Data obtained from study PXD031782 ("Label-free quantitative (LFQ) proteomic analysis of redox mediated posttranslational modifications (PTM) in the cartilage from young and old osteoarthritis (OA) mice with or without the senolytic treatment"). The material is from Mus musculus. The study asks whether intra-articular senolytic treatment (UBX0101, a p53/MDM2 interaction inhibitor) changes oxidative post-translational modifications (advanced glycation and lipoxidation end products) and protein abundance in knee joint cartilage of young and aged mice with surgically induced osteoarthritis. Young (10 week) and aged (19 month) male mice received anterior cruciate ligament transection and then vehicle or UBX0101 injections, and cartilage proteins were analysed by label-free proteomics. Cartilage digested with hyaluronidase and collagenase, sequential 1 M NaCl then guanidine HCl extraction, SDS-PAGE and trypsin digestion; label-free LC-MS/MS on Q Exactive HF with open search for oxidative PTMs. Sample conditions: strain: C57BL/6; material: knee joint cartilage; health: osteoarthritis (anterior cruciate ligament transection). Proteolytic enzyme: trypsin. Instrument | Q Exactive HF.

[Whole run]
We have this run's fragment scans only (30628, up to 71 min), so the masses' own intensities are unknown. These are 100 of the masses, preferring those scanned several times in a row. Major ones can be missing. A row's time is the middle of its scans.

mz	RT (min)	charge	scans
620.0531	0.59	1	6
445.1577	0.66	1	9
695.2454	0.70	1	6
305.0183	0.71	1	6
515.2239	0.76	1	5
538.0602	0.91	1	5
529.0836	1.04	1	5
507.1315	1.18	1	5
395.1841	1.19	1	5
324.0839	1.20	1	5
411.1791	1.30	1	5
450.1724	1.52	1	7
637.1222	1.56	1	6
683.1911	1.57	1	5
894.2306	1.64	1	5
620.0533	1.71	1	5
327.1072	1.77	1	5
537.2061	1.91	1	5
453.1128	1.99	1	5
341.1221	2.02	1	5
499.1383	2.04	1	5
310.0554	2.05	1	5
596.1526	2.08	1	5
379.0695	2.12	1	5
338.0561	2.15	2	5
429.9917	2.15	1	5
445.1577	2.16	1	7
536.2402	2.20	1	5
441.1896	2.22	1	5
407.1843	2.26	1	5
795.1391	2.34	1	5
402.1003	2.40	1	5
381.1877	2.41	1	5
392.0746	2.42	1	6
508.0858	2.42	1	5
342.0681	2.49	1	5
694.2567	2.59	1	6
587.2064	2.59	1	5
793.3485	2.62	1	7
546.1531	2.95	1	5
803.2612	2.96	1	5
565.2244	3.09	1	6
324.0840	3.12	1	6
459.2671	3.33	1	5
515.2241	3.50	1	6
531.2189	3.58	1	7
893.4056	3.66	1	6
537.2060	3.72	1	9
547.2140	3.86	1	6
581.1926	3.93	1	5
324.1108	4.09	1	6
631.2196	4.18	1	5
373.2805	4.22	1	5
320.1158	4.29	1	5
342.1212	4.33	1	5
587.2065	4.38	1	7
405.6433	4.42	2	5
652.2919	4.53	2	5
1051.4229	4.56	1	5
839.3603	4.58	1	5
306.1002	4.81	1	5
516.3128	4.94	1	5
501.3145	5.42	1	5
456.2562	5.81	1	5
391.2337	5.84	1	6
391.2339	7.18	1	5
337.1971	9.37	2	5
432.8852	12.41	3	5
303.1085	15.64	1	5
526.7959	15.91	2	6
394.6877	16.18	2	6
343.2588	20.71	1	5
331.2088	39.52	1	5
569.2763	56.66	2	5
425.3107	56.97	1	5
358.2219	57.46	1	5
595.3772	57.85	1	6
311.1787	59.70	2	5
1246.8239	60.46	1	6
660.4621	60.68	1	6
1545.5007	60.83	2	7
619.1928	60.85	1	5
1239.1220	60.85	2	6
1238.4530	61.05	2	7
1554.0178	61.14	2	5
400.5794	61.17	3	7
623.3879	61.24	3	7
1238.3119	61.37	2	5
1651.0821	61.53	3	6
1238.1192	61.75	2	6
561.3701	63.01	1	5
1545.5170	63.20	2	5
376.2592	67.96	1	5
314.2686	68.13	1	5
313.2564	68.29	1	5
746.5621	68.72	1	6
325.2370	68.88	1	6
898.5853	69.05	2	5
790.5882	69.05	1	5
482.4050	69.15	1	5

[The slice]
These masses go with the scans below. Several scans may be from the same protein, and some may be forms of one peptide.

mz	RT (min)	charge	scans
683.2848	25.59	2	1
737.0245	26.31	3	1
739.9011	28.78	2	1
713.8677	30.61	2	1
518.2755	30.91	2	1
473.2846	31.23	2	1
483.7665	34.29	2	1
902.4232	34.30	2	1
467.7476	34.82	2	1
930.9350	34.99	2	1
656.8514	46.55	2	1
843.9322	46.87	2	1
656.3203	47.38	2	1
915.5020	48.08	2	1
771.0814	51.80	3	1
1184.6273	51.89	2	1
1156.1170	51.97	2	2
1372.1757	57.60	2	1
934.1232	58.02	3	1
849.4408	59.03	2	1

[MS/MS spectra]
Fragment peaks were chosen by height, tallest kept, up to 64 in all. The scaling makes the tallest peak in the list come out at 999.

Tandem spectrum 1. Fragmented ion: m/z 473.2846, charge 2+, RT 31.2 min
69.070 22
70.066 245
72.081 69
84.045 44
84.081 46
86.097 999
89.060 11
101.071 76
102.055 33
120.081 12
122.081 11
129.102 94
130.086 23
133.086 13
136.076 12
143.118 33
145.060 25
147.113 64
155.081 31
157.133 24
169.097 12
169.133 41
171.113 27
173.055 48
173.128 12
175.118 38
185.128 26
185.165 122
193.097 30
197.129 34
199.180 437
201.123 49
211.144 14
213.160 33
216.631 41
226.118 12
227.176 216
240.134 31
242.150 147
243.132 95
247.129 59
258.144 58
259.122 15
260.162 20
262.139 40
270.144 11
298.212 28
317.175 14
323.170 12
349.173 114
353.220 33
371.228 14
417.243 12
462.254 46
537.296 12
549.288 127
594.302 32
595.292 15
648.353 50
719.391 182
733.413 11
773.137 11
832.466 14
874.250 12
ID: ILAVSLSDK
Confidence in the match: 0.99
From: Complement C3 (C3, P01027)
Peak identities:
ion	m/z
V immonium	72.081
K-NH3 immonium	84.081
L/I immonium	86.097
y1-H2O	129.102
y1-NH3	130.086
int. AV-CO	143.118
y1	147.113
int. LA-CO	157.133
int. AV	171.113
int. SL-CO	173.128
int. LA	185.128
a2	199.180
int. SL	201.123
b2	227.176
int. AVS-H2O	240.134
int. AVS	258.144
y2	262.139
b3	298.212
y3	349.173
int. LAVS	371.228
y4	462.254
y5	549.288
y6	648.353
y7	719.391
y8	832.466

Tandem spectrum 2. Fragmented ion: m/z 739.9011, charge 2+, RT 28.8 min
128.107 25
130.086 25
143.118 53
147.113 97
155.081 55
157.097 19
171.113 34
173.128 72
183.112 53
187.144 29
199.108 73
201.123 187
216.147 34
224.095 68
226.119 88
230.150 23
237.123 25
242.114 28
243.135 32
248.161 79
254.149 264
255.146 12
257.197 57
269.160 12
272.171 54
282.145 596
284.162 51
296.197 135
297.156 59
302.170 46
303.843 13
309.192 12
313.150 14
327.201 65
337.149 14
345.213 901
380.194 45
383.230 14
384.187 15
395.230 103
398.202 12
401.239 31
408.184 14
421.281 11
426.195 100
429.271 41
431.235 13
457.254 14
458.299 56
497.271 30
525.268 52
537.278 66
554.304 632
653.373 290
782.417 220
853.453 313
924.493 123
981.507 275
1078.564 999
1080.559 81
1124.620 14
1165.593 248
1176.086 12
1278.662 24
ID: VTISPGAAEVPGQPR
Confidence in the match: 0.99
From: Aggrecan core protein (Acan, Q61282)
Peak identities:
ion	m/z
int. PG	155.081
a2	173.128
b2-H2O	183.112
b2	201.123
int. QP	226.119
int. SPG	242.114
int. VPG	254.149
y2-NH3	255.146
y2	272.171
int. TIS-H2O	284.162
b3-H2O	296.197
int. PGAA	297.156
int. TIS	302.170
int. SPGA	313.150
int. PGQP	380.194
b4-H2O	383.230
b4	401.239
int. PGAAE	426.195
y4	457.254
int. PGAAEV	525.268
y5-NH3	537.278
y5	554.304
y6	653.373
y7	782.417
y8	853.453
y9	924.493
y10	981.507
y11	1078.564
y12	1165.593

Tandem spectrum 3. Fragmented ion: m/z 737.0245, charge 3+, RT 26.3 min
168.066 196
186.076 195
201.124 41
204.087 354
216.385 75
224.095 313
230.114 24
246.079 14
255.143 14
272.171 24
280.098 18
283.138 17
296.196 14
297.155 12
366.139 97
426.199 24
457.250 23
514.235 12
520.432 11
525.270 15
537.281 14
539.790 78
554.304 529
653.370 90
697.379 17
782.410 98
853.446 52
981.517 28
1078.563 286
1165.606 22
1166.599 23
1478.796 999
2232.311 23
ID: VTISPGAAEVPGQPR with O-linked sugar of composition HexNAc2Hex2 (+730.264 Da) (unlocalised)
Confidence in the match: 0.90
From: Aggrecan core protein (Acan, Q61282)
Peak identities:
ion	m/z
ox HexNAc-2H2O	168.066
ox HexNAc-H2O	186.076
b2	201.124
ox HexNAc	204.087
y2-NH3	255.143
y2	272.171
int. PGQ	283.138
b3-H2O	296.196
int. PGAA	297.155
ox HexHexNAc	366.139
int. PGAAE	426.199
y4	457.250
y5-NH3	537.281
y11(2+)	539.790
y5	554.304
y6	653.370
b8	697.379
y7	782.410
y8	853.446
y10	981.517
y11	1078.563
y12	1165.606
Y0	1478.796

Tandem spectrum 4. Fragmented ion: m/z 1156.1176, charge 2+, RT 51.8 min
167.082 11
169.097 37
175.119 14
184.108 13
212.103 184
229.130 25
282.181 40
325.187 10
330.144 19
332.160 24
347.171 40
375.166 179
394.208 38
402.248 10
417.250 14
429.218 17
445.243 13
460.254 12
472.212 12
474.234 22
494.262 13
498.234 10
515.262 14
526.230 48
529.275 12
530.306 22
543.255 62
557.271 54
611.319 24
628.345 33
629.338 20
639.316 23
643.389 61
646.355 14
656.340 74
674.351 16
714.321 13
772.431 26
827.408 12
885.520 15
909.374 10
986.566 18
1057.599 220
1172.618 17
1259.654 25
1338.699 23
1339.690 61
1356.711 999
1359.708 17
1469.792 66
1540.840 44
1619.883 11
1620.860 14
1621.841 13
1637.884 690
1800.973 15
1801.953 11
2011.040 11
ID: VSLPNYPAIPSDATLEIQNLR
Confidence in the match: 0.99
From: Aggrecan core protein (Acan, Q61282)
Peak identities:
ion	m/z
b2-H2O	169.097
y1	175.119
int. PN-CO	184.108
int. PN	212.103
b3-H2O	282.181
int. LPN	325.187
int. YPA	332.160
int. PNY	375.166
y3	402.248
int. YPAI	445.243
b5-NH3	494.262
y4	530.306
int. PNYPA	543.255
y5	643.389
a6	646.355
b6-H2O	656.340
b6	674.351
y6	772.431
y7	885.520
y8	986.566
y9	1057.599
y10	1172.618
y11	1259.654
y12-H2O	1338.699
y12-NH3	1339.690
y12	1356.711
y13	1469.792
y14	1540.840
y15-H2O	1619.883
y15-NH3	1620.860
y15	1637.884
y16	1800.973

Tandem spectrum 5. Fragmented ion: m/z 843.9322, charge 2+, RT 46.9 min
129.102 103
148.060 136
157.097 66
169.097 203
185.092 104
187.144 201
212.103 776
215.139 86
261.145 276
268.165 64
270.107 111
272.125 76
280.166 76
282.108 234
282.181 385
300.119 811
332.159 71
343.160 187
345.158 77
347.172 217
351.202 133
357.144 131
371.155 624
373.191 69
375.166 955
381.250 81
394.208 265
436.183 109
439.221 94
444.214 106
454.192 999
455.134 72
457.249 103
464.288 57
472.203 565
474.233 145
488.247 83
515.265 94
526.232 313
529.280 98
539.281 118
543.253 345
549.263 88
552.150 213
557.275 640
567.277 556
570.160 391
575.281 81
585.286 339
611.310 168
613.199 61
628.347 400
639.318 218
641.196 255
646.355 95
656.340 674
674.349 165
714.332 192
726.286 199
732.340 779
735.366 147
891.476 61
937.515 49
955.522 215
Against scan 4, this peptide measures about 624.37 Da lighter. Recurring here: scan 4's b6. Shifted by that mass: scan 4's y6 to 148.060 (y1 here), y7 to 261.145 (y2 here), y12 to 732.340 (y7 here).
ID: VSLPNYPAIPSDATLE
Confidence in the match: 0.90
From: Aggrecan core protein (Acan, Q61282)
Peak identities:
ion	m/z
y1	148.060
b2-H2O	169.097
y2	261.145
b3-H2O	282.181
a6	646.355
b6-H2O	656.340
b6	674.349
y7-H2O	714.332
y7	732.340
b9-H2O	937.515
b9	955.522

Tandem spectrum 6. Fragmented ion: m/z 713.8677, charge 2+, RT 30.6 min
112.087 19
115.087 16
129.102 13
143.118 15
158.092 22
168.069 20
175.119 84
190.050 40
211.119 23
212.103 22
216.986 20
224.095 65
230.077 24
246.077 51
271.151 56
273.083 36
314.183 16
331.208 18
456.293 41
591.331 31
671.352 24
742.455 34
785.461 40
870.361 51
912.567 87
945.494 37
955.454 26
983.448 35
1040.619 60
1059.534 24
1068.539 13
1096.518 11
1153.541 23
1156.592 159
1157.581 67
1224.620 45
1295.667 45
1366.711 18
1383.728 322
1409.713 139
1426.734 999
ID: (carb)-ARPNC(cam)GGNLLGVR
Confidence in the match: 0.80
From: Aggrecan core protein (Acan, Q61282), if the peptide is right
Peak identities:
ion	m/z
R-NH3 immonium	112.087
y1-NH3	158.092
y1	175.119
b2	271.151
y3-NH3	314.183
y3	331.208
y8	785.461
b8	870.361
y9	945.494
a9	955.454
b9	983.448
y10	1059.534
b11	1153.541
y11	1156.592
y12-NH3	1295.667
parent	1426.734

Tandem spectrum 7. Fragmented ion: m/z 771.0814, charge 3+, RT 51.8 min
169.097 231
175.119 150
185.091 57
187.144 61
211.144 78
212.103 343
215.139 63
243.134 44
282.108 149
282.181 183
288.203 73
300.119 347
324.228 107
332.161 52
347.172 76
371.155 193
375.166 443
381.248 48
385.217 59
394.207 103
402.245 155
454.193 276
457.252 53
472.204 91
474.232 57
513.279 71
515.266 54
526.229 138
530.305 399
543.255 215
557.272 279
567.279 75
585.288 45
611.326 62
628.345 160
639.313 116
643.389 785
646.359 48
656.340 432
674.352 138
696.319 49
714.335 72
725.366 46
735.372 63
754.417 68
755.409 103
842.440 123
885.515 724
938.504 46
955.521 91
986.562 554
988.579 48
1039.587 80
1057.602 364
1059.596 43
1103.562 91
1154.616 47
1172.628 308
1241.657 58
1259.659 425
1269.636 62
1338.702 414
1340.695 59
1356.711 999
The same neutral mass as scan 4, at another charge and at about the same time. Shared peaks include that scan's y4, y5, y7, y8, y9, y10, y11 and y12.
ID: VSLPNYPAIPSDATLEIQNLR
Confidence in the match: 0.99
From: Aggrecan core protein (Acan, Q61282)
Peak identities:
ion	m/z
b2-H2O	169.097
y1	175.119
int. PS	185.091
int. TL-CO	187.144
int. LP	211.144
int. PN	212.103
int. TL	215.139
int. LE	243.134
int. PSD-H2O	282.108
b3-H2O	282.181
y2	288.203
int. PSD	300.119
int. YPA	332.161
int. PSDA	371.155
int. PNY	375.166
y3-NH3	385.217
y3	402.245
int. PSDAT	472.204
y4-NH3	513.279
y4	530.305
int. PNYPA	543.255
int. PSDATL	585.288
y5	643.389
a6	646.359
b6-H2O	656.340
b6	674.352
y6-H2O	754.417
y6-NH3	755.409
b8	842.440
y7	885.515
b9-NH3	938.504
b9	955.521
y8	986.562
y9-H2O	1039.587
y9	1057.602
y10-H2O	1154.616
y10	1172.628
y11-H2O	1241.657
y11	1259.659
y12-H2O	1338.702
y12	1356.711

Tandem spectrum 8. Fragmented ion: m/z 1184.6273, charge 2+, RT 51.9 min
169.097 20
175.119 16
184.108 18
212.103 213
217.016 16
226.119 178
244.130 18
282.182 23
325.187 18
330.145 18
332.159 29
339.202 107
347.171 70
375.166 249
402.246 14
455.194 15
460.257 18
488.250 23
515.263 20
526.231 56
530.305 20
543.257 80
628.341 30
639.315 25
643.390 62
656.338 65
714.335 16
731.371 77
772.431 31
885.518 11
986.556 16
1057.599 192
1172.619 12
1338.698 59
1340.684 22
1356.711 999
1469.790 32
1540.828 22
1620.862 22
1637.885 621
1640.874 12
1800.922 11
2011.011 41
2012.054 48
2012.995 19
Compared with scan 7, this peptide measures about 57.02 Da heavier. The peaks in common include that scan's y3, y4, y5, y7, y8, y9, y10 and y12. Moved by the same mass: scan 7's b6 to 731.371.
ID: (cam)-VSLPNYPAIPSDATLEIQNLR
Confidence in the match: 0.70
From: Aggrecan core protein (Acan, Q61282), if the peptide is right
Peak identities:
ion	m/z
int. PA	169.097
y1	175.119
int. PN-CO	184.108
int. PN	212.103
b2-H2O	226.119
b2	244.130
int. PAI	282.182
int. LPN	325.187
int. YPA	332.159
b3-H2O	339.202
int. PNY	375.166
y3	402.246
int. LPNY	488.250
y4	530.305
int. PNYPA	543.257
y5	643.390
int. PNYPAI	656.338
b6-NH3	714.335
b6	731.371
y6	772.431
y7	885.518
y8	986.556
y9	1057.599
y10	1172.619
y12-H2O	1338.698
y12	1356.711
y13	1469.790
y14	1540.828
y15-NH3	1620.862
y15	1637.885
y16	1800.922
y18	2012.054

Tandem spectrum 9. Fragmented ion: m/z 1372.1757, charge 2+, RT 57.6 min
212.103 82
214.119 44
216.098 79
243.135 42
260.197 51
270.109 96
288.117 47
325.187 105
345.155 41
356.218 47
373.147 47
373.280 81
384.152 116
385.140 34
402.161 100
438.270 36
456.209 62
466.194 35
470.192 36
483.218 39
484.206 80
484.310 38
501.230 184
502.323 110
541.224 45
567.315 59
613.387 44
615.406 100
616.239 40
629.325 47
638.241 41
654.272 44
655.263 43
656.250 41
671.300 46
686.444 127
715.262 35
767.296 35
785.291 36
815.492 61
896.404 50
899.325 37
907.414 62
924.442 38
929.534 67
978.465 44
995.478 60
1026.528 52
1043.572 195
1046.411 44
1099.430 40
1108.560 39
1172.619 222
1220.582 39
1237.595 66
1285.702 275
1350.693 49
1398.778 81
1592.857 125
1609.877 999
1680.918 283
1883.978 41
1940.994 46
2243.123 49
ID: DATNVGDEGGFAPNILENNEALELLK
Confidence in the match: 0.99
From: Beta-enolase (Eno3, P21550)
Peak identities:
ion	m/z
int. PN	212.103
int. NV	214.119
int. TN	216.098
int. LE	243.135
y2	260.197
b3-H2O	270.109
b3	288.117
int. PNI	325.187
int. ILE	356.218
y3	373.280
b4-H2O	384.152
b4	402.161
int. PNIL	438.270
b5-H2O	483.218
b5-NH3	484.206
y4-H2O	484.310
b5	501.230
y4	502.323
b6-NH3	541.224
int. PNILE	567.315
y5	615.406
b7-H2O	655.263
b7-NH3	656.250
y6	686.444
b8-NH3	785.291
y7	815.492
y8	929.534
y9	1043.572
b11-NH3	1046.411
y10	1172.619
y11	1285.702
y12	1398.778
y14-NH3	1592.857
y14	1609.877
y15	1680.918
y21	2243.123

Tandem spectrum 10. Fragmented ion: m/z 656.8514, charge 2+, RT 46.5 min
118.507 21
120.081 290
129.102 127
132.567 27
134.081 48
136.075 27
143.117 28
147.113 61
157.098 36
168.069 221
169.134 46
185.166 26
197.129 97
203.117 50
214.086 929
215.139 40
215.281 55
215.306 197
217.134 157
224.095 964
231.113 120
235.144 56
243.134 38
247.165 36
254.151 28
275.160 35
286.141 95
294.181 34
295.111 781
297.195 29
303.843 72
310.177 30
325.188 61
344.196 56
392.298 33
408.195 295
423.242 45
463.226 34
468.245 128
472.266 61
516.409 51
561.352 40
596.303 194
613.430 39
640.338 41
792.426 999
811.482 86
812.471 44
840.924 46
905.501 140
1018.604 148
ID: FM(ox)ILPVGASSFK
Confidence in the match: 0.99
From: Beta-enolase (Eno3, P21550)
Peak identities:
ion	m/z
F immonium	120.081
y1-H2O	129.102
y1	147.113
int. VG	157.098
int. PV-CO	169.134
int. PV	197.129
b2-CH4SO	231.113
int. PVG	254.151
y2	294.181
b2	295.111
int. PVGA	325.188
b3-CH4SO	344.196
b3	408.195
y4	468.245
y6	596.303
y8	792.426
y9	905.501

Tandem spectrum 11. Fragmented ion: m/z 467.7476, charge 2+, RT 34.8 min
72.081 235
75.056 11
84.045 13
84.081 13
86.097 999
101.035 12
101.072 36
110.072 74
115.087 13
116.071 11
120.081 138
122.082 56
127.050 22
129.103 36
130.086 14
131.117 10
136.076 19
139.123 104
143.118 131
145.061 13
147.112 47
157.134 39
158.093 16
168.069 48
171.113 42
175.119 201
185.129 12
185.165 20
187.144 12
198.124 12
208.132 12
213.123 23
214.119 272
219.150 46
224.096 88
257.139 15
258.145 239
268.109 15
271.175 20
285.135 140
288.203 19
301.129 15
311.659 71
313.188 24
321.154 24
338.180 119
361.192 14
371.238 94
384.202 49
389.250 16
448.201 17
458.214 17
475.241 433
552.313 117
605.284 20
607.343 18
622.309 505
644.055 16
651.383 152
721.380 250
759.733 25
ID: (carb)-GIVFHYR
Confidence in the match: 0.85
From: Aggrecan core protein (Acan, Q61282)
Peak identities:
ion	m/z
V immonium	72.081
L/I immonium	86.097
b1	101.035
H immonium	110.072
F immonium	120.081
Y immonium	136.076
y1-NH3	158.093
y1	175.119
b2	214.119
int. FH-CO	257.139
int. FH	285.135
int. HY	301.129
y4(2+)	311.659
b3	313.188
y2-NH3	321.154
y2	338.180
y5(2+)	361.192
int. VFH	384.202
int. FHY	448.201
y3-NH3	458.214
y3	475.241
y4-NH3	605.284
y4	622.309
y5	721.380

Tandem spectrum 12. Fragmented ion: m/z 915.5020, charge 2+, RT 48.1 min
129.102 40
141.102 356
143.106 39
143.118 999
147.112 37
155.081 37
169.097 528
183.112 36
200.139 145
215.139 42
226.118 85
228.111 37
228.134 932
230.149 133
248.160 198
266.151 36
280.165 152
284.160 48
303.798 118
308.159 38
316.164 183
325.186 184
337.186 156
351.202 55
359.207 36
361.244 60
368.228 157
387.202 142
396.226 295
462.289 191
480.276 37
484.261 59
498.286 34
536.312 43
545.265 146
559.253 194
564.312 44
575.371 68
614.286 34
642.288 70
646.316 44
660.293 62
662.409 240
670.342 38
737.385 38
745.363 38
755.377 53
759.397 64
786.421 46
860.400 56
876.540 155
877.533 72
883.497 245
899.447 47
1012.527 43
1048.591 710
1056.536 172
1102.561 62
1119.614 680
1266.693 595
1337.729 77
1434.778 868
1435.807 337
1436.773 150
ID: (cam)-IGPAPAFAGDTISLTITK
Confidence in the match: 0.75
From: Fibulin-2 (Fbln2, P37889), if the peptide is right
Peak identities:
ion	m/z
y1-H2O	129.102
int. PA-CO	141.102
a1	143.118
y1	147.112
int. GP	155.081
int. PA	169.097
a2	200.139
int. TI	215.139
int. GPA	226.118
b2	228.134
y2-H2O	230.149
y2	248.160
int. PAP	266.151
int. PAF	316.164
b3	325.186
int. PAPA	337.186
y3	361.244
a4	368.228
int. APAF	387.202
b4	396.226
y4	462.289
int. PAFAGD	559.253
b6	564.312
y5	575.371
y6	662.409
y8	876.540
y10	1048.591
y11	1119.614
y12	1266.693
y13	1337.729
y14	1434.778

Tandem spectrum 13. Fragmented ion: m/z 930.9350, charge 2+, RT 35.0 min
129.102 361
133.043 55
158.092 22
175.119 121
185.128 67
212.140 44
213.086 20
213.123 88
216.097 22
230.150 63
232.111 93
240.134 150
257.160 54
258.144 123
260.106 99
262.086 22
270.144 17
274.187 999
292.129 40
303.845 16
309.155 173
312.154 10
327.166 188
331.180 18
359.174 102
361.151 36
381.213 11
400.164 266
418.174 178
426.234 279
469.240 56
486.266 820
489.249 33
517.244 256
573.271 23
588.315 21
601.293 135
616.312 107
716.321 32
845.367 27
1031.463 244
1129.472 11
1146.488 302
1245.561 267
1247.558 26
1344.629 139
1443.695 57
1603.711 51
ID: (cam)-VTC(cam)VVVDVSEDDPDVR
Confidence in the match: 0.70
From: a variant or close relative of Immunoglobulin heavy constant gamma 2B (Ighg2b, P01867), if the peptide is right
Peak identities:
ion	m/z
a1	129.102
C(cam) immonium	133.043
y1-NH3	158.092
y1	175.119
int. DP	213.086
a2	230.150
int. C(cam)V-CO	232.111
b2-H2O	240.134
y2-NH3	257.160
b2	258.144
int. C(cam)V	260.106
int. TC(cam)	262.086
y2	274.187
int. PDV	312.154
int. C(cam)VV	359.174
int. TC(cam)V	361.151
b3-H2O	400.164
b3	418.174
y4-NH3	469.240
y4	486.266
a4	489.249
b4	517.244
a5	588.315
y5	601.293
b5	616.312
y6	716.321
y7	845.367
y9	1031.463
y10-NH3	1129.472
y10	1146.488
y11	1245.561
y12	1344.629
y13	1443.695

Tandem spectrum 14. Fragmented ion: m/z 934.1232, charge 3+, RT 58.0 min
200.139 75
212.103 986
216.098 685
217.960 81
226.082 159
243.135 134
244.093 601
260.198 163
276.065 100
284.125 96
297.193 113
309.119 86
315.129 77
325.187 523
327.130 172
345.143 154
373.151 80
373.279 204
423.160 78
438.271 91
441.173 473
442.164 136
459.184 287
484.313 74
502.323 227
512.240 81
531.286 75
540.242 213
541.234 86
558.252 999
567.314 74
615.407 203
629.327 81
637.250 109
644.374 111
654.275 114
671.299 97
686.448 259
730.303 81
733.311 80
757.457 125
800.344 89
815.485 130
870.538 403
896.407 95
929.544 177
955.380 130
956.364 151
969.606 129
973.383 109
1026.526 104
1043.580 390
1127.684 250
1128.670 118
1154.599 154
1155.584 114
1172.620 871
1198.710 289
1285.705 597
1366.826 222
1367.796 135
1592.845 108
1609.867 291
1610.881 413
Against scan 9, this peptide measures about 57.01 Da heavier. The peaks in common include scan 9's y5, y6, y7, y8, y9, y10, y11 and y14. Shifted by that mass: that scan's b4 to 459.184, b5 to 558.252.
ID: (cam)-DATNVGDEGGFAPNILENNEALELLK
Confidence in the match: 0.75
From: Beta-enolase (Eno3, P21550), if the peptide is right
Peak identities:
ion	m/z
int. PN	212.103
a2	216.098
b2-H2O	226.082
int. LE	243.135
b2	244.093
y2	260.198
int. NEA	315.129
int. PNI	325.187
b3-H2O	327.130
b3	345.143
y3	373.279
int. PNIL	438.271
b4-H2O	441.173
b4-NH3	442.164
b4	459.184
y4-H2O	484.313
y4	502.323
b5-H2O	540.242
b5-NH3	541.234
b5	558.252
int. PNILE	567.314
y5	615.407
y6	686.448
b7	730.303
y7	815.485
y8	929.544
b10-H2O	955.380
b10-NH3	956.364
b10	973.383
y9	1043.580
y10-H2O	1154.599
y10-NH3	1155.584
y10	1172.620
y11	1285.705
y14-NH3	1592.845
y14	1609.867
y14 isotope	1610.881

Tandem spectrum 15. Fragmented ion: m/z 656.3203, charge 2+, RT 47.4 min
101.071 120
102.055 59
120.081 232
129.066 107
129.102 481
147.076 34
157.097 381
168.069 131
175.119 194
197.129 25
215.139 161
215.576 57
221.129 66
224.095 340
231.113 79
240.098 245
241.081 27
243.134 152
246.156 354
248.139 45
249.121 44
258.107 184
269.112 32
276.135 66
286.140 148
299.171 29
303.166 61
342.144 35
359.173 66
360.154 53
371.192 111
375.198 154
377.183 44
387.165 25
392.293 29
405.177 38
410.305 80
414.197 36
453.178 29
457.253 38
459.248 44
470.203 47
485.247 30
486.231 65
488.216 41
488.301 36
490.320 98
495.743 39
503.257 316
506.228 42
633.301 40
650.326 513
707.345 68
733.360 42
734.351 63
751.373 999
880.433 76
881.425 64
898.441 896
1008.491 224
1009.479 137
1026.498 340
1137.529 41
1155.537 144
ID: (carb)-LEQFTFQEAR
Confidence in the match: 0.90
From: Aggrecan core protein (Acan, Q61282)
Peak identities:
ion	m/z
Q immonium	101.071
E immonium	102.055
F immonium	120.081
a1	129.102
b1	157.097
y1	175.119
int. FT-CO	221.129
int. FT-H2O	231.113
int. EQ-H2O	240.098
y2	246.156
int. QF-CO	248.139
int. FT	249.121
int. EQ	258.107
int. QF	276.135
b2	286.140
int. QFT-H2O	359.173
y3	375.198
int. QFT	377.183
int. EQF-H2O	387.165
int. EQF	405.177
b3	414.197
y4-H2O	485.247
y4-NH3	486.231
y4	503.257
int. EQFT	506.228
y5-NH3	633.301
y5	650.326
y6-H2O	733.360
y6-NH3	734.351
y6	751.373
y7-H2O	880.433
y7	898.441
y8-H2O	1008.491
y8-NH3	1009.479
y8	1026.498
b9	1137.529
y9	1155.537

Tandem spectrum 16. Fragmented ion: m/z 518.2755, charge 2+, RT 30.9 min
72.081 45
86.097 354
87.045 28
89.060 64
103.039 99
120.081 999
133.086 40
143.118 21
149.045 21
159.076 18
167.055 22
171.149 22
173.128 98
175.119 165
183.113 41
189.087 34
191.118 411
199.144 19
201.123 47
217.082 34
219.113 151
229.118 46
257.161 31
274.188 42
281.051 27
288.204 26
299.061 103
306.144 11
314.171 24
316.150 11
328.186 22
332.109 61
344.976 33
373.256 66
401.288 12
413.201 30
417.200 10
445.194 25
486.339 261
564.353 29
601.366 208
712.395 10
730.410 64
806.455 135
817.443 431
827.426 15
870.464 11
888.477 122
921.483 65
ID: FASEDLVVR
Confidence in the match: 0.99
From: Aggrecan core protein (Acan, Q61282)
Peak identities:
ion	m/z
V immonium	72.081
L/I immonium	86.097
F immonium	120.081
int. AS	159.076
int. VV-CO	171.149
y1	175.119
int. SE-CO	189.087
a2	191.118
int. VV	199.144
int. DL-CO	201.123
int. SE	217.082
b2	219.113
int. DL	229.118
y2-NH3	257.161
y2	274.188
b3	306.144
int. DLV	328.186
int. SED	332.109
y3	373.256
int. SEDL	445.194
y4	486.339
y5	601.366
y6-H2O	712.395
y6	730.410
y7	817.443
y8-H2O	870.464
y8	888.477

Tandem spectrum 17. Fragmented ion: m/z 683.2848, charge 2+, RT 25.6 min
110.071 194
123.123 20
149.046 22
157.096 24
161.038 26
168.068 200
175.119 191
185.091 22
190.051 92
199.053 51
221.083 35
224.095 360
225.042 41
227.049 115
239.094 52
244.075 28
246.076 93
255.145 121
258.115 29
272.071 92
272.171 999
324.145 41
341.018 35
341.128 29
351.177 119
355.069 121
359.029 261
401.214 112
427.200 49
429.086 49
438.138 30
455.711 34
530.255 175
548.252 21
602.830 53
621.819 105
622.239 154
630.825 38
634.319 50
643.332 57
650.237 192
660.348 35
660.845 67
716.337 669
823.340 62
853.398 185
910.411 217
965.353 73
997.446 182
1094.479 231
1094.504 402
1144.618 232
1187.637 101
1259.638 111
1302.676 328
ID: C(cam)Q(-nh3)PSGHWEEPR
Confidence in the match: 0.90
From: Aggrecan core protein (Acan, Q61282)
Peak identities:
ion	m/z
H immonium	110.071
int. PS-CO	157.096
y1	175.119
int. PS	185.091
a2	244.075
y2-NH3	255.145
b2	272.071
y2	272.171
int. HW	324.145
a3	341.128
y3	401.214
y6(2+)	427.200
b4-H2O	438.138
y7(2+)	455.711
y4	530.255
a6	622.239
b6	650.237
y5	716.337
y6	853.398
y7	910.411
b8	965.353
y8	997.446
y9	1094.504

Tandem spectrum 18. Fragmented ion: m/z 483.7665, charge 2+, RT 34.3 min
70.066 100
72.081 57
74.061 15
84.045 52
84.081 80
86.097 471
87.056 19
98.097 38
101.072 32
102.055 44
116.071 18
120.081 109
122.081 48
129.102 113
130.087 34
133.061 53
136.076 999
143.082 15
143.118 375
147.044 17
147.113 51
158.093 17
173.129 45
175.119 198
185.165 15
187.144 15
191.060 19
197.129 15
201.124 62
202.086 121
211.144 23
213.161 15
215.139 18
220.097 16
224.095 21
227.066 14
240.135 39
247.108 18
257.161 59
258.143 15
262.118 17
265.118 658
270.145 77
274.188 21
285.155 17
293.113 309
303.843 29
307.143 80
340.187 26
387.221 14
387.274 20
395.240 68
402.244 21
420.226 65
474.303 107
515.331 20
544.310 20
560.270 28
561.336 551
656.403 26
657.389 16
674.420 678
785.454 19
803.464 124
ID: YEISSLVR
Confidence in the match: 0.99
From: Aggrecan core protein (Acan, Q61282)
Peak identities:
ion	m/z
V immonium	72.081
E-H2O immonium	84.045
L/I immonium	86.097
E immonium	102.055
Y immonium	136.076
y1-NH3	158.093
int. IS-CO	173.129
y1	175.119
int. LV-CO	185.165
int. IS	201.124
int. LV	213.161
y2-NH3	257.161
a2	265.118
y2	274.188
b2	293.113
int. SSLV	387.221
y3	387.274
y4	474.303
y5-NH3	544.310
y5	561.336
y6-H2O	656.403
y6-NH3	657.389
y6	674.420
y7-H2O	785.454
y7	803.464

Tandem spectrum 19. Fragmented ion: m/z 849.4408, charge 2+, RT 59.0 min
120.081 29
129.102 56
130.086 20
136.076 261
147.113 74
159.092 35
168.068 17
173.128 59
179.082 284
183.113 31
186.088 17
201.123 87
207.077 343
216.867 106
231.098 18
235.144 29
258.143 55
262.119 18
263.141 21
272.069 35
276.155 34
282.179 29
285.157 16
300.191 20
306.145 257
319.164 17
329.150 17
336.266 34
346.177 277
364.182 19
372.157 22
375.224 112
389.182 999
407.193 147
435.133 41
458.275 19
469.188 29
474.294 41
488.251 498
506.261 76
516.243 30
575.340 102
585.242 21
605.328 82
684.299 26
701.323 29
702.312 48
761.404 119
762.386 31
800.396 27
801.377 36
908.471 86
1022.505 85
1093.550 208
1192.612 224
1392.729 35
ID: (carb)-YVTVVANFGETVVEK
Confidence in the match: 0.90
From: Complement C3 (C3, P01027)
Peak identities:
ion	m/z
F immonium	120.081
y1-H2O	129.102
y1-NH3	130.086
Y immonium	136.076
y1	147.113
int. VT-CO	173.128
a1	179.082
int. VT-H2O	183.113
int. AN	186.088
int. VT	201.123
b1	207.077
int. ET	231.098
y2-H2O	258.143
int. NF	262.119
y2	276.155
int. VTV-H2O	282.179
int. VAN	285.157
int. VTV	300.191
b2	306.145
y3	375.224
b3-H2O	389.182
b3	407.193
y4	474.294
b4-H2O	488.251
b4	506.261
y5	575.340
b5	605.328
y7	761.404
y8	908.471
y9	1022.505
y10	1093.550
y11	1192.612
y13	1392.729

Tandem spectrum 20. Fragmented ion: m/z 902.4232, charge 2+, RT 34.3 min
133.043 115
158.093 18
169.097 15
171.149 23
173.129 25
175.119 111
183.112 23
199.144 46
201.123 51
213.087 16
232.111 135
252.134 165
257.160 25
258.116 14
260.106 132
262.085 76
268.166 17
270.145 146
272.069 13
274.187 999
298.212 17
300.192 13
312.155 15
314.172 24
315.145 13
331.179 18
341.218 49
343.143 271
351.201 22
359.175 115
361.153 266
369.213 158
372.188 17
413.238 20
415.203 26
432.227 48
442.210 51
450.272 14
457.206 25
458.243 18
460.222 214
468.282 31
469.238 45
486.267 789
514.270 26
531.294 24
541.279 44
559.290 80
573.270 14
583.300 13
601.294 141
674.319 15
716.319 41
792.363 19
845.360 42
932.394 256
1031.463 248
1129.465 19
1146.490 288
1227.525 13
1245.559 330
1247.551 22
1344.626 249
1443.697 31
ID: VTC(cam)VVVDVSEDDPDVR
Confidence in the match: 0.99
From: a variant or close relative of Immunoglobulin heavy constant gamma 2B (Ighg2b, P01867)
Peak identities:
ion	m/z
C(cam) immonium	133.043
y1-NH3	158.093
int. VV-CO	171.149
a2	173.129
y1	175.119
b2-H2O	183.112
int. VV	199.144
b2	201.123
int. DP	213.087
int. C(cam)V-CO	232.111
y2-NH3	257.160
int. C(cam)V	260.106
int. TC(cam)	262.085
y2	274.187
int. VVV	298.212
int. PDV	312.155
int. VVD	314.172
b3-H2O	343.143
int. C(cam)VV	359.175
b3	361.153
y3-NH3	372.188
int. VVVD	413.238
a4	432.227
b4-H2O	442.210
int. C(cam)VVV	458.243
b4	460.222
y4-NH3	469.238
y4	486.267
a5	531.294
b5-H2O	541.279
b5	559.290
y5	601.294
y6	716.319
y7	845.360
y8	932.394
y9	1031.463
y10-NH3	1129.465
y10	1146.490
y11	1245.559
y12	1344.626
y13	1443.697

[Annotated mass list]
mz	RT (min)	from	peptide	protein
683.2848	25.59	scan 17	C(cam)Q(-nh3)PSGHWEEPR	Acan
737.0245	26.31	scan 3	VTISPGAAEVPGQPR + O-linked sugar of composition HexNAc2Hex2 (+730.264 Da) (site open)	Acan
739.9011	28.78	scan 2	VTISPGAAEVPGQPR	Acan
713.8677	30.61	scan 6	(carb)-ARPNC(cam)GGNLLGVR (uncertain)	Acan, if the peptide is right
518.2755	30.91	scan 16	FASEDLVVR	Acan
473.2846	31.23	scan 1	ILAVSLSDK	C3
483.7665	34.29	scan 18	YEISSLVR	Acan
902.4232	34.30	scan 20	VTC(cam)VVVDVSEDDPDVR	a variant or close relative of Ighg2b
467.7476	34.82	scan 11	(carb)-GIVFHYR	Acan
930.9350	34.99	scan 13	(cam)-VTC(cam)VVVDVSEDDPDVR (uncertain)	a variant or close relative of Ighg2b, if the peptide is right
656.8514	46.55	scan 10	FM(ox)ILPVGASSFK	Eno3
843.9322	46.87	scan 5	VSLPNYPAIPSDATLE	Acan
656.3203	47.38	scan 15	(carb)-LEQFTFQEAR	Acan
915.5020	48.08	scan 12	(cam)-IGPAPAFAGDTISLTITK (uncertain)	Fbln2, if the peptide is right
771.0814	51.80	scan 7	VSLPNYPAIPSDATLEIQNLR	Acan
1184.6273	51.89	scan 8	(cam)-VSLPNYPAIPSDATLEIQNLR (uncertain)	Acan, if the peptide is right
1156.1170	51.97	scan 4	VSLPNYPAIPSDATLEIQNLR	Acan
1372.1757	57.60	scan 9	DATNVGDEGGFAPNILENNEALELLK	Eno3
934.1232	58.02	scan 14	(cam)-DATNVGDEGGFAPNILENNEALELLK (uncertain)	Eno3, if the peptide is right
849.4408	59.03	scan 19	(carb)-YVTVVANFGETVVEK	C3

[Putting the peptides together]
- Scans 1 and 19: 2 peptides of Complement C3 (C3, P01027). These scans cover residues 106-120 and 804-812 of its 1663 residues.
- Scans 2, 3, 4, 5, 7, 11, 15, 16, 17 and 18: 8 peptides of Aggrecan core protein (Acan, Q61282). These scans cover residues 104-124, 152-158, 459-482, 595-604, 2068-2075 and 2092-2102 of its 2132 residues. Scans 6 and 8 may belong here too.
- Scans 9 and 10: 2 peptides of Beta-enolase (Eno3, P21550). These scans cover residues 168-179 and 203-228 of its 434 residues. Scan 14 may belong here too.